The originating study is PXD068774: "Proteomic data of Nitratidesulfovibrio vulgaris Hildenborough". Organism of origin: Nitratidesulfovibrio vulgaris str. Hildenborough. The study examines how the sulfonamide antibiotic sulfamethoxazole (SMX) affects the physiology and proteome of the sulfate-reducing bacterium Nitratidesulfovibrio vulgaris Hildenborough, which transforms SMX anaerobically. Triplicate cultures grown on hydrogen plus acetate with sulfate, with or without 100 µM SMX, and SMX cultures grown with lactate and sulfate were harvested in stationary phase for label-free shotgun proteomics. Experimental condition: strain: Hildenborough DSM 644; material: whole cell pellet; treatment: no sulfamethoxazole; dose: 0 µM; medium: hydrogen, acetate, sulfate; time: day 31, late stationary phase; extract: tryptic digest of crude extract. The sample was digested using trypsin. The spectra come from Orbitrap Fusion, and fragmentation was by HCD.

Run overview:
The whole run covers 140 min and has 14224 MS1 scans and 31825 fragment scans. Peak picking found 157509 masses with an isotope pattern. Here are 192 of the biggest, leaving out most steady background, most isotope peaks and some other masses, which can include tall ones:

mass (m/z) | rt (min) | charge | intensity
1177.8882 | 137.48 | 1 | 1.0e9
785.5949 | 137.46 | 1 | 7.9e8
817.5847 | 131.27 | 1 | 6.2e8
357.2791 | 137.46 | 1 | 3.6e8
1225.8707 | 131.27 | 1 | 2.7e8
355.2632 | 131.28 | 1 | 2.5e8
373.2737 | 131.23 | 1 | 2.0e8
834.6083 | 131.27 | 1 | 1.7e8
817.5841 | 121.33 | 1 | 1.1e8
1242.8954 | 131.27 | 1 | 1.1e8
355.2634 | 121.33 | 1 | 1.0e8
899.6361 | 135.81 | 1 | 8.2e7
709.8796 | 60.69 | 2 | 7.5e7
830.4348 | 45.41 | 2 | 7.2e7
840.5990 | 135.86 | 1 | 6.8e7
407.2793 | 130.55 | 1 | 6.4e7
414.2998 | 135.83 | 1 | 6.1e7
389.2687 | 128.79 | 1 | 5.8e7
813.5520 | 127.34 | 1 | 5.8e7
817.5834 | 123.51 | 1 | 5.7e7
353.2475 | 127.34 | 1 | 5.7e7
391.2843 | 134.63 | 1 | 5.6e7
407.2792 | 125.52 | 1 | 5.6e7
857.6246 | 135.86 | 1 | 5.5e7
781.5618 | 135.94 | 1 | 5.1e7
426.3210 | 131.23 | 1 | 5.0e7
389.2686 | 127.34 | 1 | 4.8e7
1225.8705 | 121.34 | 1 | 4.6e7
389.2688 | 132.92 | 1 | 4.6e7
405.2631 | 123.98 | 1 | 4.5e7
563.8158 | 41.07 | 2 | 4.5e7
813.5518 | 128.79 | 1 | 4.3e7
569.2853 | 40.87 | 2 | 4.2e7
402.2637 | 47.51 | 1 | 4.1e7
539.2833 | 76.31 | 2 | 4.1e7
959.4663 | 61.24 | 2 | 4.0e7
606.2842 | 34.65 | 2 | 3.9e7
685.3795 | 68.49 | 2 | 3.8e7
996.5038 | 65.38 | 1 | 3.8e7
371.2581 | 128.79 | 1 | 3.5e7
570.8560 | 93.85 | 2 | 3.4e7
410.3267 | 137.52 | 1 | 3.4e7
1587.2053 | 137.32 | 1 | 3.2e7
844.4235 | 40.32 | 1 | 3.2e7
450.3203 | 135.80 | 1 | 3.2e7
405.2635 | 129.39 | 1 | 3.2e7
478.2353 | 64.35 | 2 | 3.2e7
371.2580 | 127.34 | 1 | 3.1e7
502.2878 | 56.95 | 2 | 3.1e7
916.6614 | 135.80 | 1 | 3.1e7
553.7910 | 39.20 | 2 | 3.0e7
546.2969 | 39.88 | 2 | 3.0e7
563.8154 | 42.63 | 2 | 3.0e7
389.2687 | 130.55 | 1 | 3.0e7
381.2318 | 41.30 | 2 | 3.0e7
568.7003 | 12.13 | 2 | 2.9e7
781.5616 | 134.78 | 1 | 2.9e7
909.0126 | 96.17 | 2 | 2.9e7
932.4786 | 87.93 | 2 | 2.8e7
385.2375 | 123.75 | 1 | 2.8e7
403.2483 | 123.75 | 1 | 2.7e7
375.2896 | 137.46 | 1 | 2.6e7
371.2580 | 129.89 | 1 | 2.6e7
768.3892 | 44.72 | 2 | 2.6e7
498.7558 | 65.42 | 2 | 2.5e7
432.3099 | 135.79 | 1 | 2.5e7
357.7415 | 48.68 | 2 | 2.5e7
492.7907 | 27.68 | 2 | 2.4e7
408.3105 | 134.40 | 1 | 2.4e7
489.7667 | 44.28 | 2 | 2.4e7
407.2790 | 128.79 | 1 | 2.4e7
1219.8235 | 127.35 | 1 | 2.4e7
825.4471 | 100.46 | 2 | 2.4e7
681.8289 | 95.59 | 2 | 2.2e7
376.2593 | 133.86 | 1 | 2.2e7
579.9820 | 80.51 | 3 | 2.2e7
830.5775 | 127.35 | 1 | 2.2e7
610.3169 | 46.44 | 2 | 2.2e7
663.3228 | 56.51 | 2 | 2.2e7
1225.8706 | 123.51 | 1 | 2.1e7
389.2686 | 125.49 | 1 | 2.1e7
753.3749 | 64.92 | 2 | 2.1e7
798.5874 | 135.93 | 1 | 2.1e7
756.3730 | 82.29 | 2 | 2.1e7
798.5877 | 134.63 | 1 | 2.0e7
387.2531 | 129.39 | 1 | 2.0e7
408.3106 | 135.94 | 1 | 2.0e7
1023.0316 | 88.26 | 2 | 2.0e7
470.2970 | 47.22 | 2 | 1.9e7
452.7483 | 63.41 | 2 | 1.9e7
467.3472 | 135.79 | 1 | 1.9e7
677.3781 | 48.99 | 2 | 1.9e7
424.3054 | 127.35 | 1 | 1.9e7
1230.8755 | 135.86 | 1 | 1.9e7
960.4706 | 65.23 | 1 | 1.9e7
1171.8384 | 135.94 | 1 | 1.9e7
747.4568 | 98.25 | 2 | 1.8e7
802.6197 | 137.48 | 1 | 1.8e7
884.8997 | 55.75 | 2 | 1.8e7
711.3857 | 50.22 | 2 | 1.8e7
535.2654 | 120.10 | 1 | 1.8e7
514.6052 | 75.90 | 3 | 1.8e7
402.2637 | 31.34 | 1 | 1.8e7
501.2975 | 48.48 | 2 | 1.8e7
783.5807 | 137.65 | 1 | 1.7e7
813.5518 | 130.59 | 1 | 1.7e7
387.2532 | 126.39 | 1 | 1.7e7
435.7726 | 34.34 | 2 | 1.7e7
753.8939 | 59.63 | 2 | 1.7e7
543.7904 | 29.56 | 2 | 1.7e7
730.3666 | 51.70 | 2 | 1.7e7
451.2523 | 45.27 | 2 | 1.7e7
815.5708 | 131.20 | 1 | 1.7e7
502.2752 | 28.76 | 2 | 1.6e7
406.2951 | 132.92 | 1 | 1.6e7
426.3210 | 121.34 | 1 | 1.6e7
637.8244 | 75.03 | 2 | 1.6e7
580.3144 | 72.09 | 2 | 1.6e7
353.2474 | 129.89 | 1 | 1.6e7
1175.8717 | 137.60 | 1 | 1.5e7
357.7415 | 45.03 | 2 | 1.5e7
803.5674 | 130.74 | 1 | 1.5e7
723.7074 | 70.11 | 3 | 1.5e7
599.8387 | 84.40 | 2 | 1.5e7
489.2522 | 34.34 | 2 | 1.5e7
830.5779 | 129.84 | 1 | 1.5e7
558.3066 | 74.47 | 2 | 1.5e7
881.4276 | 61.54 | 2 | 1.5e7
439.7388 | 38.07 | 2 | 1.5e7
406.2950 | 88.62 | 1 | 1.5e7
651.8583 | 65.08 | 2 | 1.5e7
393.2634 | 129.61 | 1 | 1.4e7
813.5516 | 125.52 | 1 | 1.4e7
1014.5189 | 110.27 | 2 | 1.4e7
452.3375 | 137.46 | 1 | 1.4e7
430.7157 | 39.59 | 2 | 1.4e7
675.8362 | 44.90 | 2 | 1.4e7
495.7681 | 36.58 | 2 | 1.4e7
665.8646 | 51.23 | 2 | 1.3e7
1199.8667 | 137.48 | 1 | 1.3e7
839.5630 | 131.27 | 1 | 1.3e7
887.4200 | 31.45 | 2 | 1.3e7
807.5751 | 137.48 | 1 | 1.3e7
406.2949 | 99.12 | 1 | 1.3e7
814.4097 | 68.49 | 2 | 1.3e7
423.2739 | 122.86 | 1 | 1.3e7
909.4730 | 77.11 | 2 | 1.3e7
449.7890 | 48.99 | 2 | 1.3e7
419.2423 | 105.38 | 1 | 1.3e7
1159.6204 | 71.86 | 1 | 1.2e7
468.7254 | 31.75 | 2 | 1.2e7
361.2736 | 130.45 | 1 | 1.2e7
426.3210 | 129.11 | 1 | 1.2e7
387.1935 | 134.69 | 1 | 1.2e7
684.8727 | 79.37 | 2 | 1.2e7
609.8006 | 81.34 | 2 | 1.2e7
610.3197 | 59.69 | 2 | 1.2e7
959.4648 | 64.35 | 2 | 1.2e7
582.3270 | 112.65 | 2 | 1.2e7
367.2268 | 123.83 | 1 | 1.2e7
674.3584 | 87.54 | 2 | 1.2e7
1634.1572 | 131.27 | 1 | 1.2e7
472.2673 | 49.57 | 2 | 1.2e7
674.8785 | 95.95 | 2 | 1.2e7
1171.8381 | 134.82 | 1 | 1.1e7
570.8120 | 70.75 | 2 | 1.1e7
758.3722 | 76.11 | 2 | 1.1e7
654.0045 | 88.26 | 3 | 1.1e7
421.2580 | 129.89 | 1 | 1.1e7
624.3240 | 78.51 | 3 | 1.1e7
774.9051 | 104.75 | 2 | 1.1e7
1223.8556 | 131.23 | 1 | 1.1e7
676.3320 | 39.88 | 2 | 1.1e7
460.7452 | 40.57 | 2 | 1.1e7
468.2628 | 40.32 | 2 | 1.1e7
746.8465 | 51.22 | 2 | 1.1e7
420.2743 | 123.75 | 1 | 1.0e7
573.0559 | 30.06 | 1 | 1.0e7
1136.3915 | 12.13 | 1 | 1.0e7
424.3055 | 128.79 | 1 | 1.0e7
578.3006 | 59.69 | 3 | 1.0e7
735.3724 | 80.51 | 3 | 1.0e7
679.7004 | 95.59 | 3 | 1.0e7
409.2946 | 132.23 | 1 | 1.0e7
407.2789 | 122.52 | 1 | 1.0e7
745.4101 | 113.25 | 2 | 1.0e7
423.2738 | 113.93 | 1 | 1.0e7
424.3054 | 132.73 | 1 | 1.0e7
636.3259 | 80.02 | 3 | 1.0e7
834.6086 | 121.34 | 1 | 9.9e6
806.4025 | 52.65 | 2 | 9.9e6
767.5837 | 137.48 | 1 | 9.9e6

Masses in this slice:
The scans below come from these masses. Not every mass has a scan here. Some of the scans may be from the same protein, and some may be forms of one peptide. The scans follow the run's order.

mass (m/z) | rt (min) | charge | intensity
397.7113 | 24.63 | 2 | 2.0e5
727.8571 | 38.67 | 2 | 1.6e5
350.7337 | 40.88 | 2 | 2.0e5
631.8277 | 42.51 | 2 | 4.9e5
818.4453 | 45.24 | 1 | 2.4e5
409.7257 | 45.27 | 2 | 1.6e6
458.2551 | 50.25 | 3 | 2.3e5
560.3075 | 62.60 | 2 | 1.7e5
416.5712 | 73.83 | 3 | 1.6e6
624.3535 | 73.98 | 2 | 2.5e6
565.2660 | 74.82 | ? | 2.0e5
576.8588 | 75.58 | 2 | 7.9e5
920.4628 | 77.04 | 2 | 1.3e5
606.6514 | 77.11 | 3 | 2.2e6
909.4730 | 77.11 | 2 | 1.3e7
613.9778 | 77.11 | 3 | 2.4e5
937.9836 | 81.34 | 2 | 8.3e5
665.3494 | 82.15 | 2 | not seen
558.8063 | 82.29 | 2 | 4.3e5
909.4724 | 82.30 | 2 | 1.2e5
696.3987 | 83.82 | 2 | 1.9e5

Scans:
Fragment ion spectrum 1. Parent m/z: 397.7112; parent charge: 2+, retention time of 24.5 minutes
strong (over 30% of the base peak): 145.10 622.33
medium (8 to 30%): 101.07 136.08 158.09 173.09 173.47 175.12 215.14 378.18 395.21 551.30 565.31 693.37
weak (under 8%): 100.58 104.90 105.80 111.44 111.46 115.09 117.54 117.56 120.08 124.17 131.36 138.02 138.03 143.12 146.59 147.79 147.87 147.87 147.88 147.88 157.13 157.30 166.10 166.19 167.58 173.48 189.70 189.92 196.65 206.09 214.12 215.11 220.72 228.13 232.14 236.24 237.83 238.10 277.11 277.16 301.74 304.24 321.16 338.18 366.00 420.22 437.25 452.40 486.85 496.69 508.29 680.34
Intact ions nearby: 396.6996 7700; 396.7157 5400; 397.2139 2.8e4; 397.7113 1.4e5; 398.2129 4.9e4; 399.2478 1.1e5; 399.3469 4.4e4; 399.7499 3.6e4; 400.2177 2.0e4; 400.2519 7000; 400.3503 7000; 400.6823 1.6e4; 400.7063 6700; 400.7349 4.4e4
Ranked matches:
#1 TAGGLYGR (99%)
From: Sec translocon accessory complex subunit YajC (yajC, Q72B19)
Matched peaks: y1 (175.12); y2 (232.14); y3 (395.21); y4 (508.29); y5 (565.31); y6 (622.33); y7 (693.37); b2 (173.09); y1-NH3 (158.09); y2-NH3 (215.11); y3-NH3 (378.18); a2 (145.10); int. GGL (228.13); int. LY (277.16); imm. Y (136.08)

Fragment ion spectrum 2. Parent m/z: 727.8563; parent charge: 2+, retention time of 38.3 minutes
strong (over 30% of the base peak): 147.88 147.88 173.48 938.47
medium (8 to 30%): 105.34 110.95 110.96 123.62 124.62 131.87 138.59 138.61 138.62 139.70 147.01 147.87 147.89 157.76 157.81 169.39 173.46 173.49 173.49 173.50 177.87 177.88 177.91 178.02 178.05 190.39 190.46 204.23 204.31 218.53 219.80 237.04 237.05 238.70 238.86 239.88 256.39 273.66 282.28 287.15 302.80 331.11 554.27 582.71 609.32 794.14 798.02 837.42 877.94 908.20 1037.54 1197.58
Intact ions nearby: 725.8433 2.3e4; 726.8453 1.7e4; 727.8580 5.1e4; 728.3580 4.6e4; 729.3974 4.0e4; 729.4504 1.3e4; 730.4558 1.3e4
Ranked matches:
#1 GTVC[Carbamidomethyl]VTGATGYVGGR (85%)
From: NAD(P)-binding domain-containing protein (DVU_0082, Q72FY1)
Matched peaks: y9 (837.42); y10 (938.47); y11 (1037.54); y12 (1197.58)

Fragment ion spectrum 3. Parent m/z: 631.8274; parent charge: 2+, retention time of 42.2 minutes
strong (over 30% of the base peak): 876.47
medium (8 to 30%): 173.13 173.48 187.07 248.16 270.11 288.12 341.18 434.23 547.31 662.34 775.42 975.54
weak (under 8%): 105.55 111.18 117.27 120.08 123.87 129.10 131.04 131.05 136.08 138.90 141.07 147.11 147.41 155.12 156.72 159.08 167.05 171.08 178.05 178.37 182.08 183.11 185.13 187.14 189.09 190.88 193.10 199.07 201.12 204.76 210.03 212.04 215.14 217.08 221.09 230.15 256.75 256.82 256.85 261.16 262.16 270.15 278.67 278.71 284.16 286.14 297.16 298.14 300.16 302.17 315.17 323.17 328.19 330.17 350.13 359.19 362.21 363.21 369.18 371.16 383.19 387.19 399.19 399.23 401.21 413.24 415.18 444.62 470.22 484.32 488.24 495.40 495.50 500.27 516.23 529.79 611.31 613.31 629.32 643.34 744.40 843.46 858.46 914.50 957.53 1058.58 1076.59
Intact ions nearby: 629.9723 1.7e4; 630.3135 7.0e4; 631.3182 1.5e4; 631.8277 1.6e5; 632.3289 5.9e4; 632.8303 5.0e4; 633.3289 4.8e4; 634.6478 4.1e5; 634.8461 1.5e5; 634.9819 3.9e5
Ranked matches:
#1 ADTVTLDLGETK (99%)
From: Sec translocon accessory complex subunit YajC (yajC, Q72B19)
Matched peaks: y1 (147.11); y2 (248.16); y4 (434.23); y5 (547.31); y6 (662.34); y7 (775.42); y8 (876.47); y9 (975.54); y10 (1076.59); b2 (187.07); b3 (288.12); b4 (387.19); b5 (488.24); y1-H2O (129.10); y2-H2O (230.15); y3-H2O (359.19); y8-H2O (858.46); y9-H2O (957.53); y10-H2O (1058.58); y10-H2O^2 (529.79); b3-H2O (270.11); b4-H2O (369.18); b5-H2O (470.22); a2 (159.08); int. TV-CO (173.13); int. TV-H2O (183.11); int. TL-CO (187.14); int. DT-CO (189.09); int. DT-H2O (199.07); int. TV (201.12); int. TL (215.14); int. DT (217.08); int. TVT-H2O (284.16); int. DLG (286.14); int. LGE (300.16); int. TVT (302.17); int. TLD (330.17); int. LDLG (399.23); int. LGET (401.21); int. DLGE (415.18)

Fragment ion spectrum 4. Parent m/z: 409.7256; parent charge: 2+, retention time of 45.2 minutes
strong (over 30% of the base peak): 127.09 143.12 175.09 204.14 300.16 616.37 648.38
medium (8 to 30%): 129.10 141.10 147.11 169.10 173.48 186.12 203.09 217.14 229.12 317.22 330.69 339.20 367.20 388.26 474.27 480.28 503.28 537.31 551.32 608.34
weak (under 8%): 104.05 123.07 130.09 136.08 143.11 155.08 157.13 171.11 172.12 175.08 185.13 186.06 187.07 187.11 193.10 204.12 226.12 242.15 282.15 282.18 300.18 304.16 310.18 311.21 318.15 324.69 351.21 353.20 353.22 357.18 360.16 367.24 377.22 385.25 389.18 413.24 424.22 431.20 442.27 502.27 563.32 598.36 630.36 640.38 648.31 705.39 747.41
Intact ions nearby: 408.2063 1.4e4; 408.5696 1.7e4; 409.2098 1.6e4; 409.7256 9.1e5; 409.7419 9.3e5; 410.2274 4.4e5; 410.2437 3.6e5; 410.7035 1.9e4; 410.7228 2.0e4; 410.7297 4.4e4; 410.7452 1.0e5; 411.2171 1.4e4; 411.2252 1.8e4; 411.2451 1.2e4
Ranked matches:
#1 AMLDALGK (99%)
From: Sec translocon accessory complex subunit YajC (yajC, Q72B19)
Matched peaks: y1 (147.11); y2 (204.14); y3 (317.22); y4 (388.26); y5 (503.28); y6 (616.37); y7 (747.41); b2 (203.09); b4 (431.20); y1-H2O (129.10); y1-NH3 (130.09); y2-H2O (186.12); y2-NH3 (187.11); y6-H2O (598.36); y6-NH3^2 (300.18); a2 (175.09); int. ALG (242.15); int. LDA (300.16); int. DALG (357.18); int. MLD (360.16); int. LDAL (413.24); imm. M (104.05)

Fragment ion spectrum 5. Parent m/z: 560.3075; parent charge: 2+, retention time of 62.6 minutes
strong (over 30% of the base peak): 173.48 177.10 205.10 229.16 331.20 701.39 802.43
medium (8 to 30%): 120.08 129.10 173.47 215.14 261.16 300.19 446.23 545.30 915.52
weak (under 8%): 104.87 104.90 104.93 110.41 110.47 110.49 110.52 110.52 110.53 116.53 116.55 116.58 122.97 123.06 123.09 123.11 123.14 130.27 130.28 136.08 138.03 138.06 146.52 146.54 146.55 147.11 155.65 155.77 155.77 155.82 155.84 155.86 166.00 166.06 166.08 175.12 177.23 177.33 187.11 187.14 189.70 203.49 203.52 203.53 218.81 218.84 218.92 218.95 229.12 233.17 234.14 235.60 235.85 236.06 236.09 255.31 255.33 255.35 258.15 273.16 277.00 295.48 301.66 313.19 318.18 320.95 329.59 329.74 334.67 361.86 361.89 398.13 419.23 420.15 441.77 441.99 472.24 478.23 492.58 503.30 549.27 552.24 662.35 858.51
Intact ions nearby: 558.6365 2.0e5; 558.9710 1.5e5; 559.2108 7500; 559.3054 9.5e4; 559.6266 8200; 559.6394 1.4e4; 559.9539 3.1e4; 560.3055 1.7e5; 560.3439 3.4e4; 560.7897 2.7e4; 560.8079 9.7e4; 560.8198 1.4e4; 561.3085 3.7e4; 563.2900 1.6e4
Ranked matches:
#1 GFITGVVDPSK (99%)
From: Sec translocon accessory complex subunit YajC (yajC, Q72B19)
Matched peaks: y1 (147.11); y2 (234.14); y3 (331.20); y4 (446.23); y5 (545.30); y7 (701.39); y8 (802.43); y9 (915.52); b2 (205.10); b3 (318.18); b4 (419.23); y1-H2O (129.10); y3-H2O (313.19); a2 (177.10); int. IT-CO (187.14); int. IT (215.14); int. FI-CO (233.17); int. TGV (258.15); int. FI (261.16); imm. F (120.08)

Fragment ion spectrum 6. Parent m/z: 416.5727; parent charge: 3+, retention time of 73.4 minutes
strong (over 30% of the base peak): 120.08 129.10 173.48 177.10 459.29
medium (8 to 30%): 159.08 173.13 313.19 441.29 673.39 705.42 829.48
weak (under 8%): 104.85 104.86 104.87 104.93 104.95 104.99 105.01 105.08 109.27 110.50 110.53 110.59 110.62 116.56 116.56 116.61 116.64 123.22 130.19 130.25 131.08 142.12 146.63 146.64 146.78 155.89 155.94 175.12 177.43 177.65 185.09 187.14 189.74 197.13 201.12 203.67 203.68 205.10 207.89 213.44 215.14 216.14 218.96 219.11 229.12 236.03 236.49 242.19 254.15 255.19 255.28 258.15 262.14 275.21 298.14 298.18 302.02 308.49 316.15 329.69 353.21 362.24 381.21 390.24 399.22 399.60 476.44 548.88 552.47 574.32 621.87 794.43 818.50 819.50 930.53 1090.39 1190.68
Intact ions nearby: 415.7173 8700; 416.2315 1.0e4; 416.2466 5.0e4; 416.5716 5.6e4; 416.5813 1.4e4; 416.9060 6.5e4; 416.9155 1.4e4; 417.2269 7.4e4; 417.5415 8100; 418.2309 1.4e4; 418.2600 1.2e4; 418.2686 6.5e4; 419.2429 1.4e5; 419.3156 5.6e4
Against scan 5, the neutral mass is about 128.10 Da heavier. Shared peaks include scan 5's b2. Moved by the same mass: that scan's y1 to 275.21 (y2 here), y2 to 362.24 (y3 here), y3 to 459.29 (y4 here), y4 to 574.32 (y5 here), y5 to 673.39 (y6 here).
Ranked matches:
#1 GFITGVVDPSKK (99%)
From: Sec translocon accessory complex subunit YajC (yajC, Q72B19)
Matched peaks: y2 (275.21); y3 (362.24); y4 (459.29); y5 (574.32); y6 (673.39); y8 (829.48); y9 (930.53); y11 (1190.68); b2 (205.10); y1-H2O (129.10); y4-H2O (441.29); a2 (177.10); int. TGV (258.15); int. PSK (313.19); imm. F (120.08)

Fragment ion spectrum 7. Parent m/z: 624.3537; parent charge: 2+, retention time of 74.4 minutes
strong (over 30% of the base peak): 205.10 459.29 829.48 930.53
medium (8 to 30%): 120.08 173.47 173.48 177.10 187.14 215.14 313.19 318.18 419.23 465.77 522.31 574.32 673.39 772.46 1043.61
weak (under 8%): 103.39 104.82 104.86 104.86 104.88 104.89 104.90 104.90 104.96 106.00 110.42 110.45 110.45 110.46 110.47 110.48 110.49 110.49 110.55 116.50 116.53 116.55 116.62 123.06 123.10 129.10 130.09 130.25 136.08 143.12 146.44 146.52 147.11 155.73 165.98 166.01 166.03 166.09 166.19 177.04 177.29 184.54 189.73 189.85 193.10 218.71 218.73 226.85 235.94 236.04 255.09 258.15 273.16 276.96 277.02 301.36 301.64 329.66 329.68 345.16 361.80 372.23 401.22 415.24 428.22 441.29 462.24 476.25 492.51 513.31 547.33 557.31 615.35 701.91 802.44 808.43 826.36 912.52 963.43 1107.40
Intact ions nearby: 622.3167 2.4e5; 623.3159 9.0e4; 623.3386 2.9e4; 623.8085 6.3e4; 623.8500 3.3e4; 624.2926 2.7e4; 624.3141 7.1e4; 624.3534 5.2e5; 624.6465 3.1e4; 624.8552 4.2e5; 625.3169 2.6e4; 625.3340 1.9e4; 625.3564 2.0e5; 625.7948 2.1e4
Same neutral mass as scan 6, at another charge. Shared peaks include that scan's b2, y4, y5, y6, y8 and y9.
Ranked matches:
#1 GFITGVVDPSKK (99%)
From: Sec translocon accessory complex subunit YajC (yajC, Q72B19)
Matched peaks: y1 (147.11); y4 (459.29); y5 (574.32); y6 (673.39); y7 (772.46); y8 (829.48); y8^2 (415.24); y9 (930.53); y9^2 (465.77); y10 (1043.61); y10^2 (522.31); b2 (205.10); b3 (318.18); b4 (419.23); b5 (476.25); y1-H2O (129.10); y1-NH3 (130.09); y4-H2O (441.29); y9-H2O (912.52); y10-H2O^2 (513.31); b4-H2O (401.22); b6-H2O (557.31); a2 (177.10); precursor-H2O^2 (615.35); int. IT-CO (187.14); int. IT (215.14); int. TGV (258.15); int. PSK (313.19); int. DPSK (428.22); imm. F (120.08)

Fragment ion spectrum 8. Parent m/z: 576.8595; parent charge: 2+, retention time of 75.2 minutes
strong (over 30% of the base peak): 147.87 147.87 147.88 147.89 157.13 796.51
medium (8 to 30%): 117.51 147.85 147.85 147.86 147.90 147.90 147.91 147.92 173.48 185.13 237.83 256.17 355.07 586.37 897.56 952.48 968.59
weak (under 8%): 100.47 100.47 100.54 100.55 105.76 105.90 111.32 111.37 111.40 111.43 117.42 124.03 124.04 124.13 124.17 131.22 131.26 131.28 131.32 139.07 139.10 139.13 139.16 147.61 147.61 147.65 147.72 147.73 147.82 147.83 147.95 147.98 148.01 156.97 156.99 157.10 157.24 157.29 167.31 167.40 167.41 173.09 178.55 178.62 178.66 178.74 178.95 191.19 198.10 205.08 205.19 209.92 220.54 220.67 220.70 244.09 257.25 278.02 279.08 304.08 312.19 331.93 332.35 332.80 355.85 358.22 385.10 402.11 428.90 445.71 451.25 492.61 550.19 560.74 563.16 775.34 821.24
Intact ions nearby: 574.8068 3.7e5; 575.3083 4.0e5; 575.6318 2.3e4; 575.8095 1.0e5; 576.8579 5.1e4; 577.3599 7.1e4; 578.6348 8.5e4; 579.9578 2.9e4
Ranked matches:
#1 ALATPLIQGLR (90%)
From: NAD(P)-binding domain-containing protein (DVU_0082, Q72FY1)
Matched peaks: y5 (586.37); y7 (796.51); y8 (897.56); y9 (968.59); b2 (185.13); b3 (256.17); a2 (157.13)

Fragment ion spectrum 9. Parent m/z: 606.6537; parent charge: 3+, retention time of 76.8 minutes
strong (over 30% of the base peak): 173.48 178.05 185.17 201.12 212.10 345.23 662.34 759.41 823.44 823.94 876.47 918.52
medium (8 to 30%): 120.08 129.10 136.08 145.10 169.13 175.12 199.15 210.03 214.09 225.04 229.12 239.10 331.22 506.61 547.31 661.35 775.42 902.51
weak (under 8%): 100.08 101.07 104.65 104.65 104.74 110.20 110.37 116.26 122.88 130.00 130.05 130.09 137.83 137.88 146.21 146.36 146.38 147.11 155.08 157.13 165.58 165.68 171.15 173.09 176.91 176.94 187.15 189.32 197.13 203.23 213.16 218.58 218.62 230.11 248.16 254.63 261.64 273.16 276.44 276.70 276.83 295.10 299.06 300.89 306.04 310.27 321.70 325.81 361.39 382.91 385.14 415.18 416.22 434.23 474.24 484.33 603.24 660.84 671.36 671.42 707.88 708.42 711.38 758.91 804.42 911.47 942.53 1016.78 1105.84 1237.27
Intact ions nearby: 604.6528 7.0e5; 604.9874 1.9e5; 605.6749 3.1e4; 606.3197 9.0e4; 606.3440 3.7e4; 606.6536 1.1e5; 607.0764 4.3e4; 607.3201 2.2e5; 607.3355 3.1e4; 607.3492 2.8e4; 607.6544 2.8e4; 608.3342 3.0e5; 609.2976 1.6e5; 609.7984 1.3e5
Relative to scan 3, this peptide measures about 555.30 Da heavier. Shared peaks include that scan's y1, y2, y4, y5, y6, y7 and y8.
Ranked matches:
#1 IVDIDADTVTLDLGETK (90%)
From: Sec translocon accessory complex subunit YajC (yajC, Q72B19)
Matched peaks: y1 (147.11); y2 (248.16); y4 (434.23); y5 (547.31); y6 (662.34); y7 (775.42); y8 (876.47); b2 (213.16); y1-H2O (129.10); y1-NH3 (130.09); y4-H2O (416.22); a2 (185.17)

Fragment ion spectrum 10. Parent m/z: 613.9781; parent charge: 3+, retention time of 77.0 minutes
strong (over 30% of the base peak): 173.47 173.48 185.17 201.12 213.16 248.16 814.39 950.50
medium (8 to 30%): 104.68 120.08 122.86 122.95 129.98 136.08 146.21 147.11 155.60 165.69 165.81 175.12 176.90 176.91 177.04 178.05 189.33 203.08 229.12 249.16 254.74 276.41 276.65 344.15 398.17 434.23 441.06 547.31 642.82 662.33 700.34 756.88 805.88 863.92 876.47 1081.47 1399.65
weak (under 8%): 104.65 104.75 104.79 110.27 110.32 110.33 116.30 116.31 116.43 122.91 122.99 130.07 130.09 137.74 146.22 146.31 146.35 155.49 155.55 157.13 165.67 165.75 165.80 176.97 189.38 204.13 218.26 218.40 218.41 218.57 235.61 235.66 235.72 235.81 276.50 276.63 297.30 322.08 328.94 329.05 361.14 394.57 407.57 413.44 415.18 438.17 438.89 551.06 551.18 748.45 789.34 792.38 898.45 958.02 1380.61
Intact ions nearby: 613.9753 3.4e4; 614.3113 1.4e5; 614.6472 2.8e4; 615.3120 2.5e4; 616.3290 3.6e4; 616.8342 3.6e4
Relative to scan 9, the neutral mass is about 21.97 Da heavier. Shared peaks include that scan's b2, y1, y2, y4, y5, y6 and y8.
Ranked matches:
#1 IVDIDADTVTLDLGETK, carrying a sodium ion in place of a proton (+21.982 Da) at an undetermined site (90%)
From: Sec translocon accessory complex subunit YajC (yajC, Q72B19)
Matched peaks: y1 (147.11); y2 (248.16); y4 (434.23); y5 (547.31); y6 (662.33); y8 (876.47); y12^2 (642.82); y13 (1399.65); y13^2 (700.34); y14^2 (756.88); y15^2 (814.39); y16^2 (863.92); b2 (213.16); y1-NH3 (130.09); y15-NH3^2 (805.88); a2 (185.17); int. DID (344.15); int. DIDA (415.18)

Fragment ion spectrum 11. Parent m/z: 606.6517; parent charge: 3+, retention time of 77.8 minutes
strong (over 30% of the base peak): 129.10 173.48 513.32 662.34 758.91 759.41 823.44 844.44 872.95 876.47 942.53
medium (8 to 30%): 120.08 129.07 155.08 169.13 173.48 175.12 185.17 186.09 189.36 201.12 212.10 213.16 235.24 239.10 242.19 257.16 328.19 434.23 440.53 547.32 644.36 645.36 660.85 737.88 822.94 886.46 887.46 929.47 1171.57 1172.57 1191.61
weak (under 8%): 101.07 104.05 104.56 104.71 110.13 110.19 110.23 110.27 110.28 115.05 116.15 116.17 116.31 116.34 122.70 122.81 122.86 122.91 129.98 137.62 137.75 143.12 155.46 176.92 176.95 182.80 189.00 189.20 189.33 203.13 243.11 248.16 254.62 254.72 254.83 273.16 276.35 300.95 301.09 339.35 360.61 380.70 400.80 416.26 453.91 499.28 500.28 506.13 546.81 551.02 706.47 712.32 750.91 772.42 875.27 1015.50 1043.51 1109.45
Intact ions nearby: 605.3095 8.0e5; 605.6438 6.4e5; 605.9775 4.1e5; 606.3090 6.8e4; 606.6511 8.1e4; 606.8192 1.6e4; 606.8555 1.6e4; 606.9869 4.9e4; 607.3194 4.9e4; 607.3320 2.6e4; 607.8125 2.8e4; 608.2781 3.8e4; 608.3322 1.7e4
Same precursor as scan 9. Recurring here: scan 9's b2, y2, y4, y6 and y8.
Ranked matches:
#1 IVDIDADTVTLDLGETK (90%)
From: Sec translocon accessory complex subunit YajC (yajC, Q72B19)
Matched peaks: y2 (248.16); y4 (434.23); y6 (662.34); y8 (876.47); y11 (1191.61); b2 (213.16); b3 (328.19); y1-H2O (129.10); a2 (185.17)
Probable second peptide in the scan: AGGGVRPGFEGGQMPLQR, 3+, precursor 605.31. Ions: b2 (129.07); y1 (175.12); b3 (186.09); b4 (243.11); y3 (416.26); y4 (513.32); y5 (644.36); y8 (886.46); y9 (1015.50)

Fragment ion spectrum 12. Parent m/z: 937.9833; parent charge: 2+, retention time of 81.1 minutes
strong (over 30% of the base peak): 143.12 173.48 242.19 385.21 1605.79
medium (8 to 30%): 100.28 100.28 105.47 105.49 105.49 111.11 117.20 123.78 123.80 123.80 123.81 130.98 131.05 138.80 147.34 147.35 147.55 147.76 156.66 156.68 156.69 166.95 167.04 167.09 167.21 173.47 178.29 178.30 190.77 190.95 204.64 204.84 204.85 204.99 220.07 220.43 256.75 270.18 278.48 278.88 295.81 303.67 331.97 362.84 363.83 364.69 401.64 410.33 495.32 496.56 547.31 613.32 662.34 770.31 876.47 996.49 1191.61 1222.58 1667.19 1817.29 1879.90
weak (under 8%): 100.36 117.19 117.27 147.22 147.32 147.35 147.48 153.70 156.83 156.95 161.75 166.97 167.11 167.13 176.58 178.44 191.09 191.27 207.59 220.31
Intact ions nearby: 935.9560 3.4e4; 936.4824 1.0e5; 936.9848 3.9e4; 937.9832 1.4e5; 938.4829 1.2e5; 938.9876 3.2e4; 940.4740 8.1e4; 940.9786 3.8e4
Ranked matches:
#1 [Carbamidomethyl]-IVDIDADTVTLDLGETK (35%)
From: Sec translocon accessory complex subunit YajC (yajC, Q72B19), if the peptide is right
Matched peaks: y5 (547.31); y6 (662.34); y8 (876.47); y11 (1191.61); y15 (1605.79); b2 (270.18); b3 (385.21); b5 (613.32); a1 (143.12); a2 (242.19)

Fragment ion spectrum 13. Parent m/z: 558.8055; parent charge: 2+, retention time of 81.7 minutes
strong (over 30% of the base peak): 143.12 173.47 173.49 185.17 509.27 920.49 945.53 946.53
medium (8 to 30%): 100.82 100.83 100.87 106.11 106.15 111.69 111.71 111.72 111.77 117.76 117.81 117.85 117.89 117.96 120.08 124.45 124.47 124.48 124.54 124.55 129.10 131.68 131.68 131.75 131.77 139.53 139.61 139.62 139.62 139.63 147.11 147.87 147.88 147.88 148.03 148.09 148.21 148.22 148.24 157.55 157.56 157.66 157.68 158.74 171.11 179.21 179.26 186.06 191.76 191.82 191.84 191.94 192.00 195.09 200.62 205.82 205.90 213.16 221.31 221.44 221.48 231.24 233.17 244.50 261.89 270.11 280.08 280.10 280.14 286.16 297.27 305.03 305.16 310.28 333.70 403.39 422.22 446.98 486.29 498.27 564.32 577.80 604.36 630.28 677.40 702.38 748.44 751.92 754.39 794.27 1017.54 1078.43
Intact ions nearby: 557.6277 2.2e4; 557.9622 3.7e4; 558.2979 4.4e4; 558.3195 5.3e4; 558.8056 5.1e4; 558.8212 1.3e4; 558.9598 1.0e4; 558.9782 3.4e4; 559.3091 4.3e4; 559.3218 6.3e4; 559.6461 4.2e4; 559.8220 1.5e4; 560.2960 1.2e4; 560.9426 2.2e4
Ranked matches:
#1 VPGDALLEFR (99%)
From: NAD(P)-binding domain-containing protein (DVU_0082, Q72FY1)
Matched peaks: y4 (564.32); y5 (677.40); y6 (748.44); y8 (920.49); y9 (1017.54); y9^2 (509.27); y2-NH3 (305.16); imm. F (120.08)

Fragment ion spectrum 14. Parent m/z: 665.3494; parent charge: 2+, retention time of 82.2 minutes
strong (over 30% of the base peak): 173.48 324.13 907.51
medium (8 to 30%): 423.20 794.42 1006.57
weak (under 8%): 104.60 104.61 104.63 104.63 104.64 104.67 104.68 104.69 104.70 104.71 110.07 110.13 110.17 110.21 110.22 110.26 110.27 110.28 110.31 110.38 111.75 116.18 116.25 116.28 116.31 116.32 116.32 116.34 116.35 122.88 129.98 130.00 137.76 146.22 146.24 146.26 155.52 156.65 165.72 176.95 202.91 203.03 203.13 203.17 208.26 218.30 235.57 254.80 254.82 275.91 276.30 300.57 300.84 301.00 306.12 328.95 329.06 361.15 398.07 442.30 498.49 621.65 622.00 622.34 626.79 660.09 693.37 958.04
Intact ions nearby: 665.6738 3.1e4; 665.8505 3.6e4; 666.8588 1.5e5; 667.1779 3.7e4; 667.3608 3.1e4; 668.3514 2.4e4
Ranked matches:
#1 GEHVLTAGGLYGR (90%)
From: Sec translocon accessory complex subunit YajC (yajC, Q72B19)
Matched peaks: y6 (622.34); y7 (693.37); y8 (794.42); y9 (907.51); y10 (1006.57); b3 (324.13); b4 (423.20); b3-H2O (306.12); imm. H (110.07)

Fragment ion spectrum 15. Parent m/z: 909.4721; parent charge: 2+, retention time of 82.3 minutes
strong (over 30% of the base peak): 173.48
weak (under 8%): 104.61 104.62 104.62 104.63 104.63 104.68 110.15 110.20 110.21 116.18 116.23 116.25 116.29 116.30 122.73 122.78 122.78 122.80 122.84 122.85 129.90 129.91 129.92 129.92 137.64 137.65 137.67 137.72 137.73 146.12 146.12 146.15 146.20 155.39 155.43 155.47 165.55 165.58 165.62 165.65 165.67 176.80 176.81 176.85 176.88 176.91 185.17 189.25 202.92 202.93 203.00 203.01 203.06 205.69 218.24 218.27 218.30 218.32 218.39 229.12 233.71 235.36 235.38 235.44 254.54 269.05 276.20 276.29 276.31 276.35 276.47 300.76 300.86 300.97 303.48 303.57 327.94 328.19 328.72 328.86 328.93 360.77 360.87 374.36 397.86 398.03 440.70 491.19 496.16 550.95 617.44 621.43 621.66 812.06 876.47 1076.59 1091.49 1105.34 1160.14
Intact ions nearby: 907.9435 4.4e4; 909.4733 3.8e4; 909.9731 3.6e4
Ranked matches:
#1 IVDIDADTVTLDLGETK (60%)
From: Sec translocon accessory complex subunit YajC (yajC, Q72B19), if the peptide is right
Matched peaks: y8 (876.47); y10 (1076.59); b3 (328.19); a2 (185.17)

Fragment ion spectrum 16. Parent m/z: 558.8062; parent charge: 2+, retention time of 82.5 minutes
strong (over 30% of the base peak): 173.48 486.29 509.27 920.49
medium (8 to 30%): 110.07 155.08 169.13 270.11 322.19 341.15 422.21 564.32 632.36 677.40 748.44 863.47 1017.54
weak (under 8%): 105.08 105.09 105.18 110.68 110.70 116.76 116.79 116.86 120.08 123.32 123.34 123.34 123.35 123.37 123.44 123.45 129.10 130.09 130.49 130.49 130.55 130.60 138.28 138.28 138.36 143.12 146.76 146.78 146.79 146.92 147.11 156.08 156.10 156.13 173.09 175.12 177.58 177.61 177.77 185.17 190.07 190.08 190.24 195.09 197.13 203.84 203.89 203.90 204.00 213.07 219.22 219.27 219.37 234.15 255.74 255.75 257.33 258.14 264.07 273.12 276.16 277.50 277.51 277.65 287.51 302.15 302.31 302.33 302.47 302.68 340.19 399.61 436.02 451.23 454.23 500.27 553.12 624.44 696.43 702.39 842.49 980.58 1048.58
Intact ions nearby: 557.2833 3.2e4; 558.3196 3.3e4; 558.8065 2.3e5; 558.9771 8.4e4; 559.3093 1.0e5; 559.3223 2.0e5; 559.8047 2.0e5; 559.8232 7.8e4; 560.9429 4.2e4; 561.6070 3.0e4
Same precursor as scan 13. The peaks in common include scan 13's y4, y5, y6, y8, y9 and y9^2.
Ranked matches:
#1 VPGDALLEFR (99%)
From: NAD(P)-binding domain-containing protein (DVU_0082, Q72FY1)
Matched peaks: y1 (175.12); y2 (322.19); y3 (451.23); y4 (564.32); y5 (677.40); y6 (748.44); y7 (863.47); y8 (920.49); y9 (1017.54); y9^2 (509.27); b2 (197.13); y9-H2O^2 (500.27); a2 (169.13); int. PG (155.08); int. PGD (270.11); int. PGDA (341.15); int. PGDAL (454.23); imm. F (120.08)
Probable second peptide in the scan: HGLNPIPIEK, 2+, precursor 559.32. Ions: y1 (147.11); b2 (195.09); y2 (276.16); b4 (422.21); y4 (486.29); b6 (632.36); y6 (696.43); b8 (842.49); y9 (980.58)

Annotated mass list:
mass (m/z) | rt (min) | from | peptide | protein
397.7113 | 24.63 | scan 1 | TAGGLYGR | yajC
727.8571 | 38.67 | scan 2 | GTVC[Carbamidomethyl]VTGATGYVGGR | NAD(P)-binding domain-containing protein (Q72FY1)
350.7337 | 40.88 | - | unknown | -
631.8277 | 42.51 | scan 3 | ADTVTLDLGETK | yajC
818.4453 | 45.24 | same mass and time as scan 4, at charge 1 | AMLDALGK | yajC
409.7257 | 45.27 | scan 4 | AMLDALGK | yajC
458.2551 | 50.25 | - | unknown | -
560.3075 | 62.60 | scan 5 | GFITGVVDPSK | yajC
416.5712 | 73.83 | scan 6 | GFITGVVDPSKK | yajC
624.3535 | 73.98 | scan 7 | GFITGVVDPSKK | yajC
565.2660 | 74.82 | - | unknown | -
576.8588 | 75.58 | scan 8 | ALATPLIQGLR | NAD(P)-binding domain-containing protein (Q72FY1)
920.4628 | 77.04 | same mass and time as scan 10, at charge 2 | IVDIDADTVTLDLGETK + a sodium ion in place of a proton (+21.982 Da) (site open) | yajC
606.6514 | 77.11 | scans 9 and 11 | IVDIDADTVTLDLGETK | yajC
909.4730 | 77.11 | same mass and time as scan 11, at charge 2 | IVDIDADTVTLDLGETK | yajC
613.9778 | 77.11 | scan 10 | IVDIDADTVTLDLGETK, carrying a sodium ion in place of a proton (+21.982 Da) at an undetermined site | yajC
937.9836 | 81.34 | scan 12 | [Carbamidomethyl]-IVDIDADTVTLDLGETK (only a guess) | yajC, if the peptide is right
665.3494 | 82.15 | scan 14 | GEHVLTAGGLYGR | yajC
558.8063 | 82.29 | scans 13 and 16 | VPGDALLEFR | NAD(P)-binding domain-containing protein (Q72FY1)
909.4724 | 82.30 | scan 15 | IVDIDADTVTLDLGETK (uncertain) | yajC, if the peptide is right
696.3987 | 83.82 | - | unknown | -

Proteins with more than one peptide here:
- Scans 1, 3, 4, 5, 6, 7, 9, 10, 11 and 14: 7 peptides of Sec translocon accessory complex subunit YajC (yajC, Q72B19). These scans cover residues 55-92 and 98-109 of its 121 residues. Scans 12 and 15 may belong here too.
- Scans 2, 8, 13 and 16: 3 peptides of NAD(P)-binding domain-containing protein (DVU_0082, Q72FY1). These scans cover residues 9-23, 270-280 and 434-443 of its 530 residues.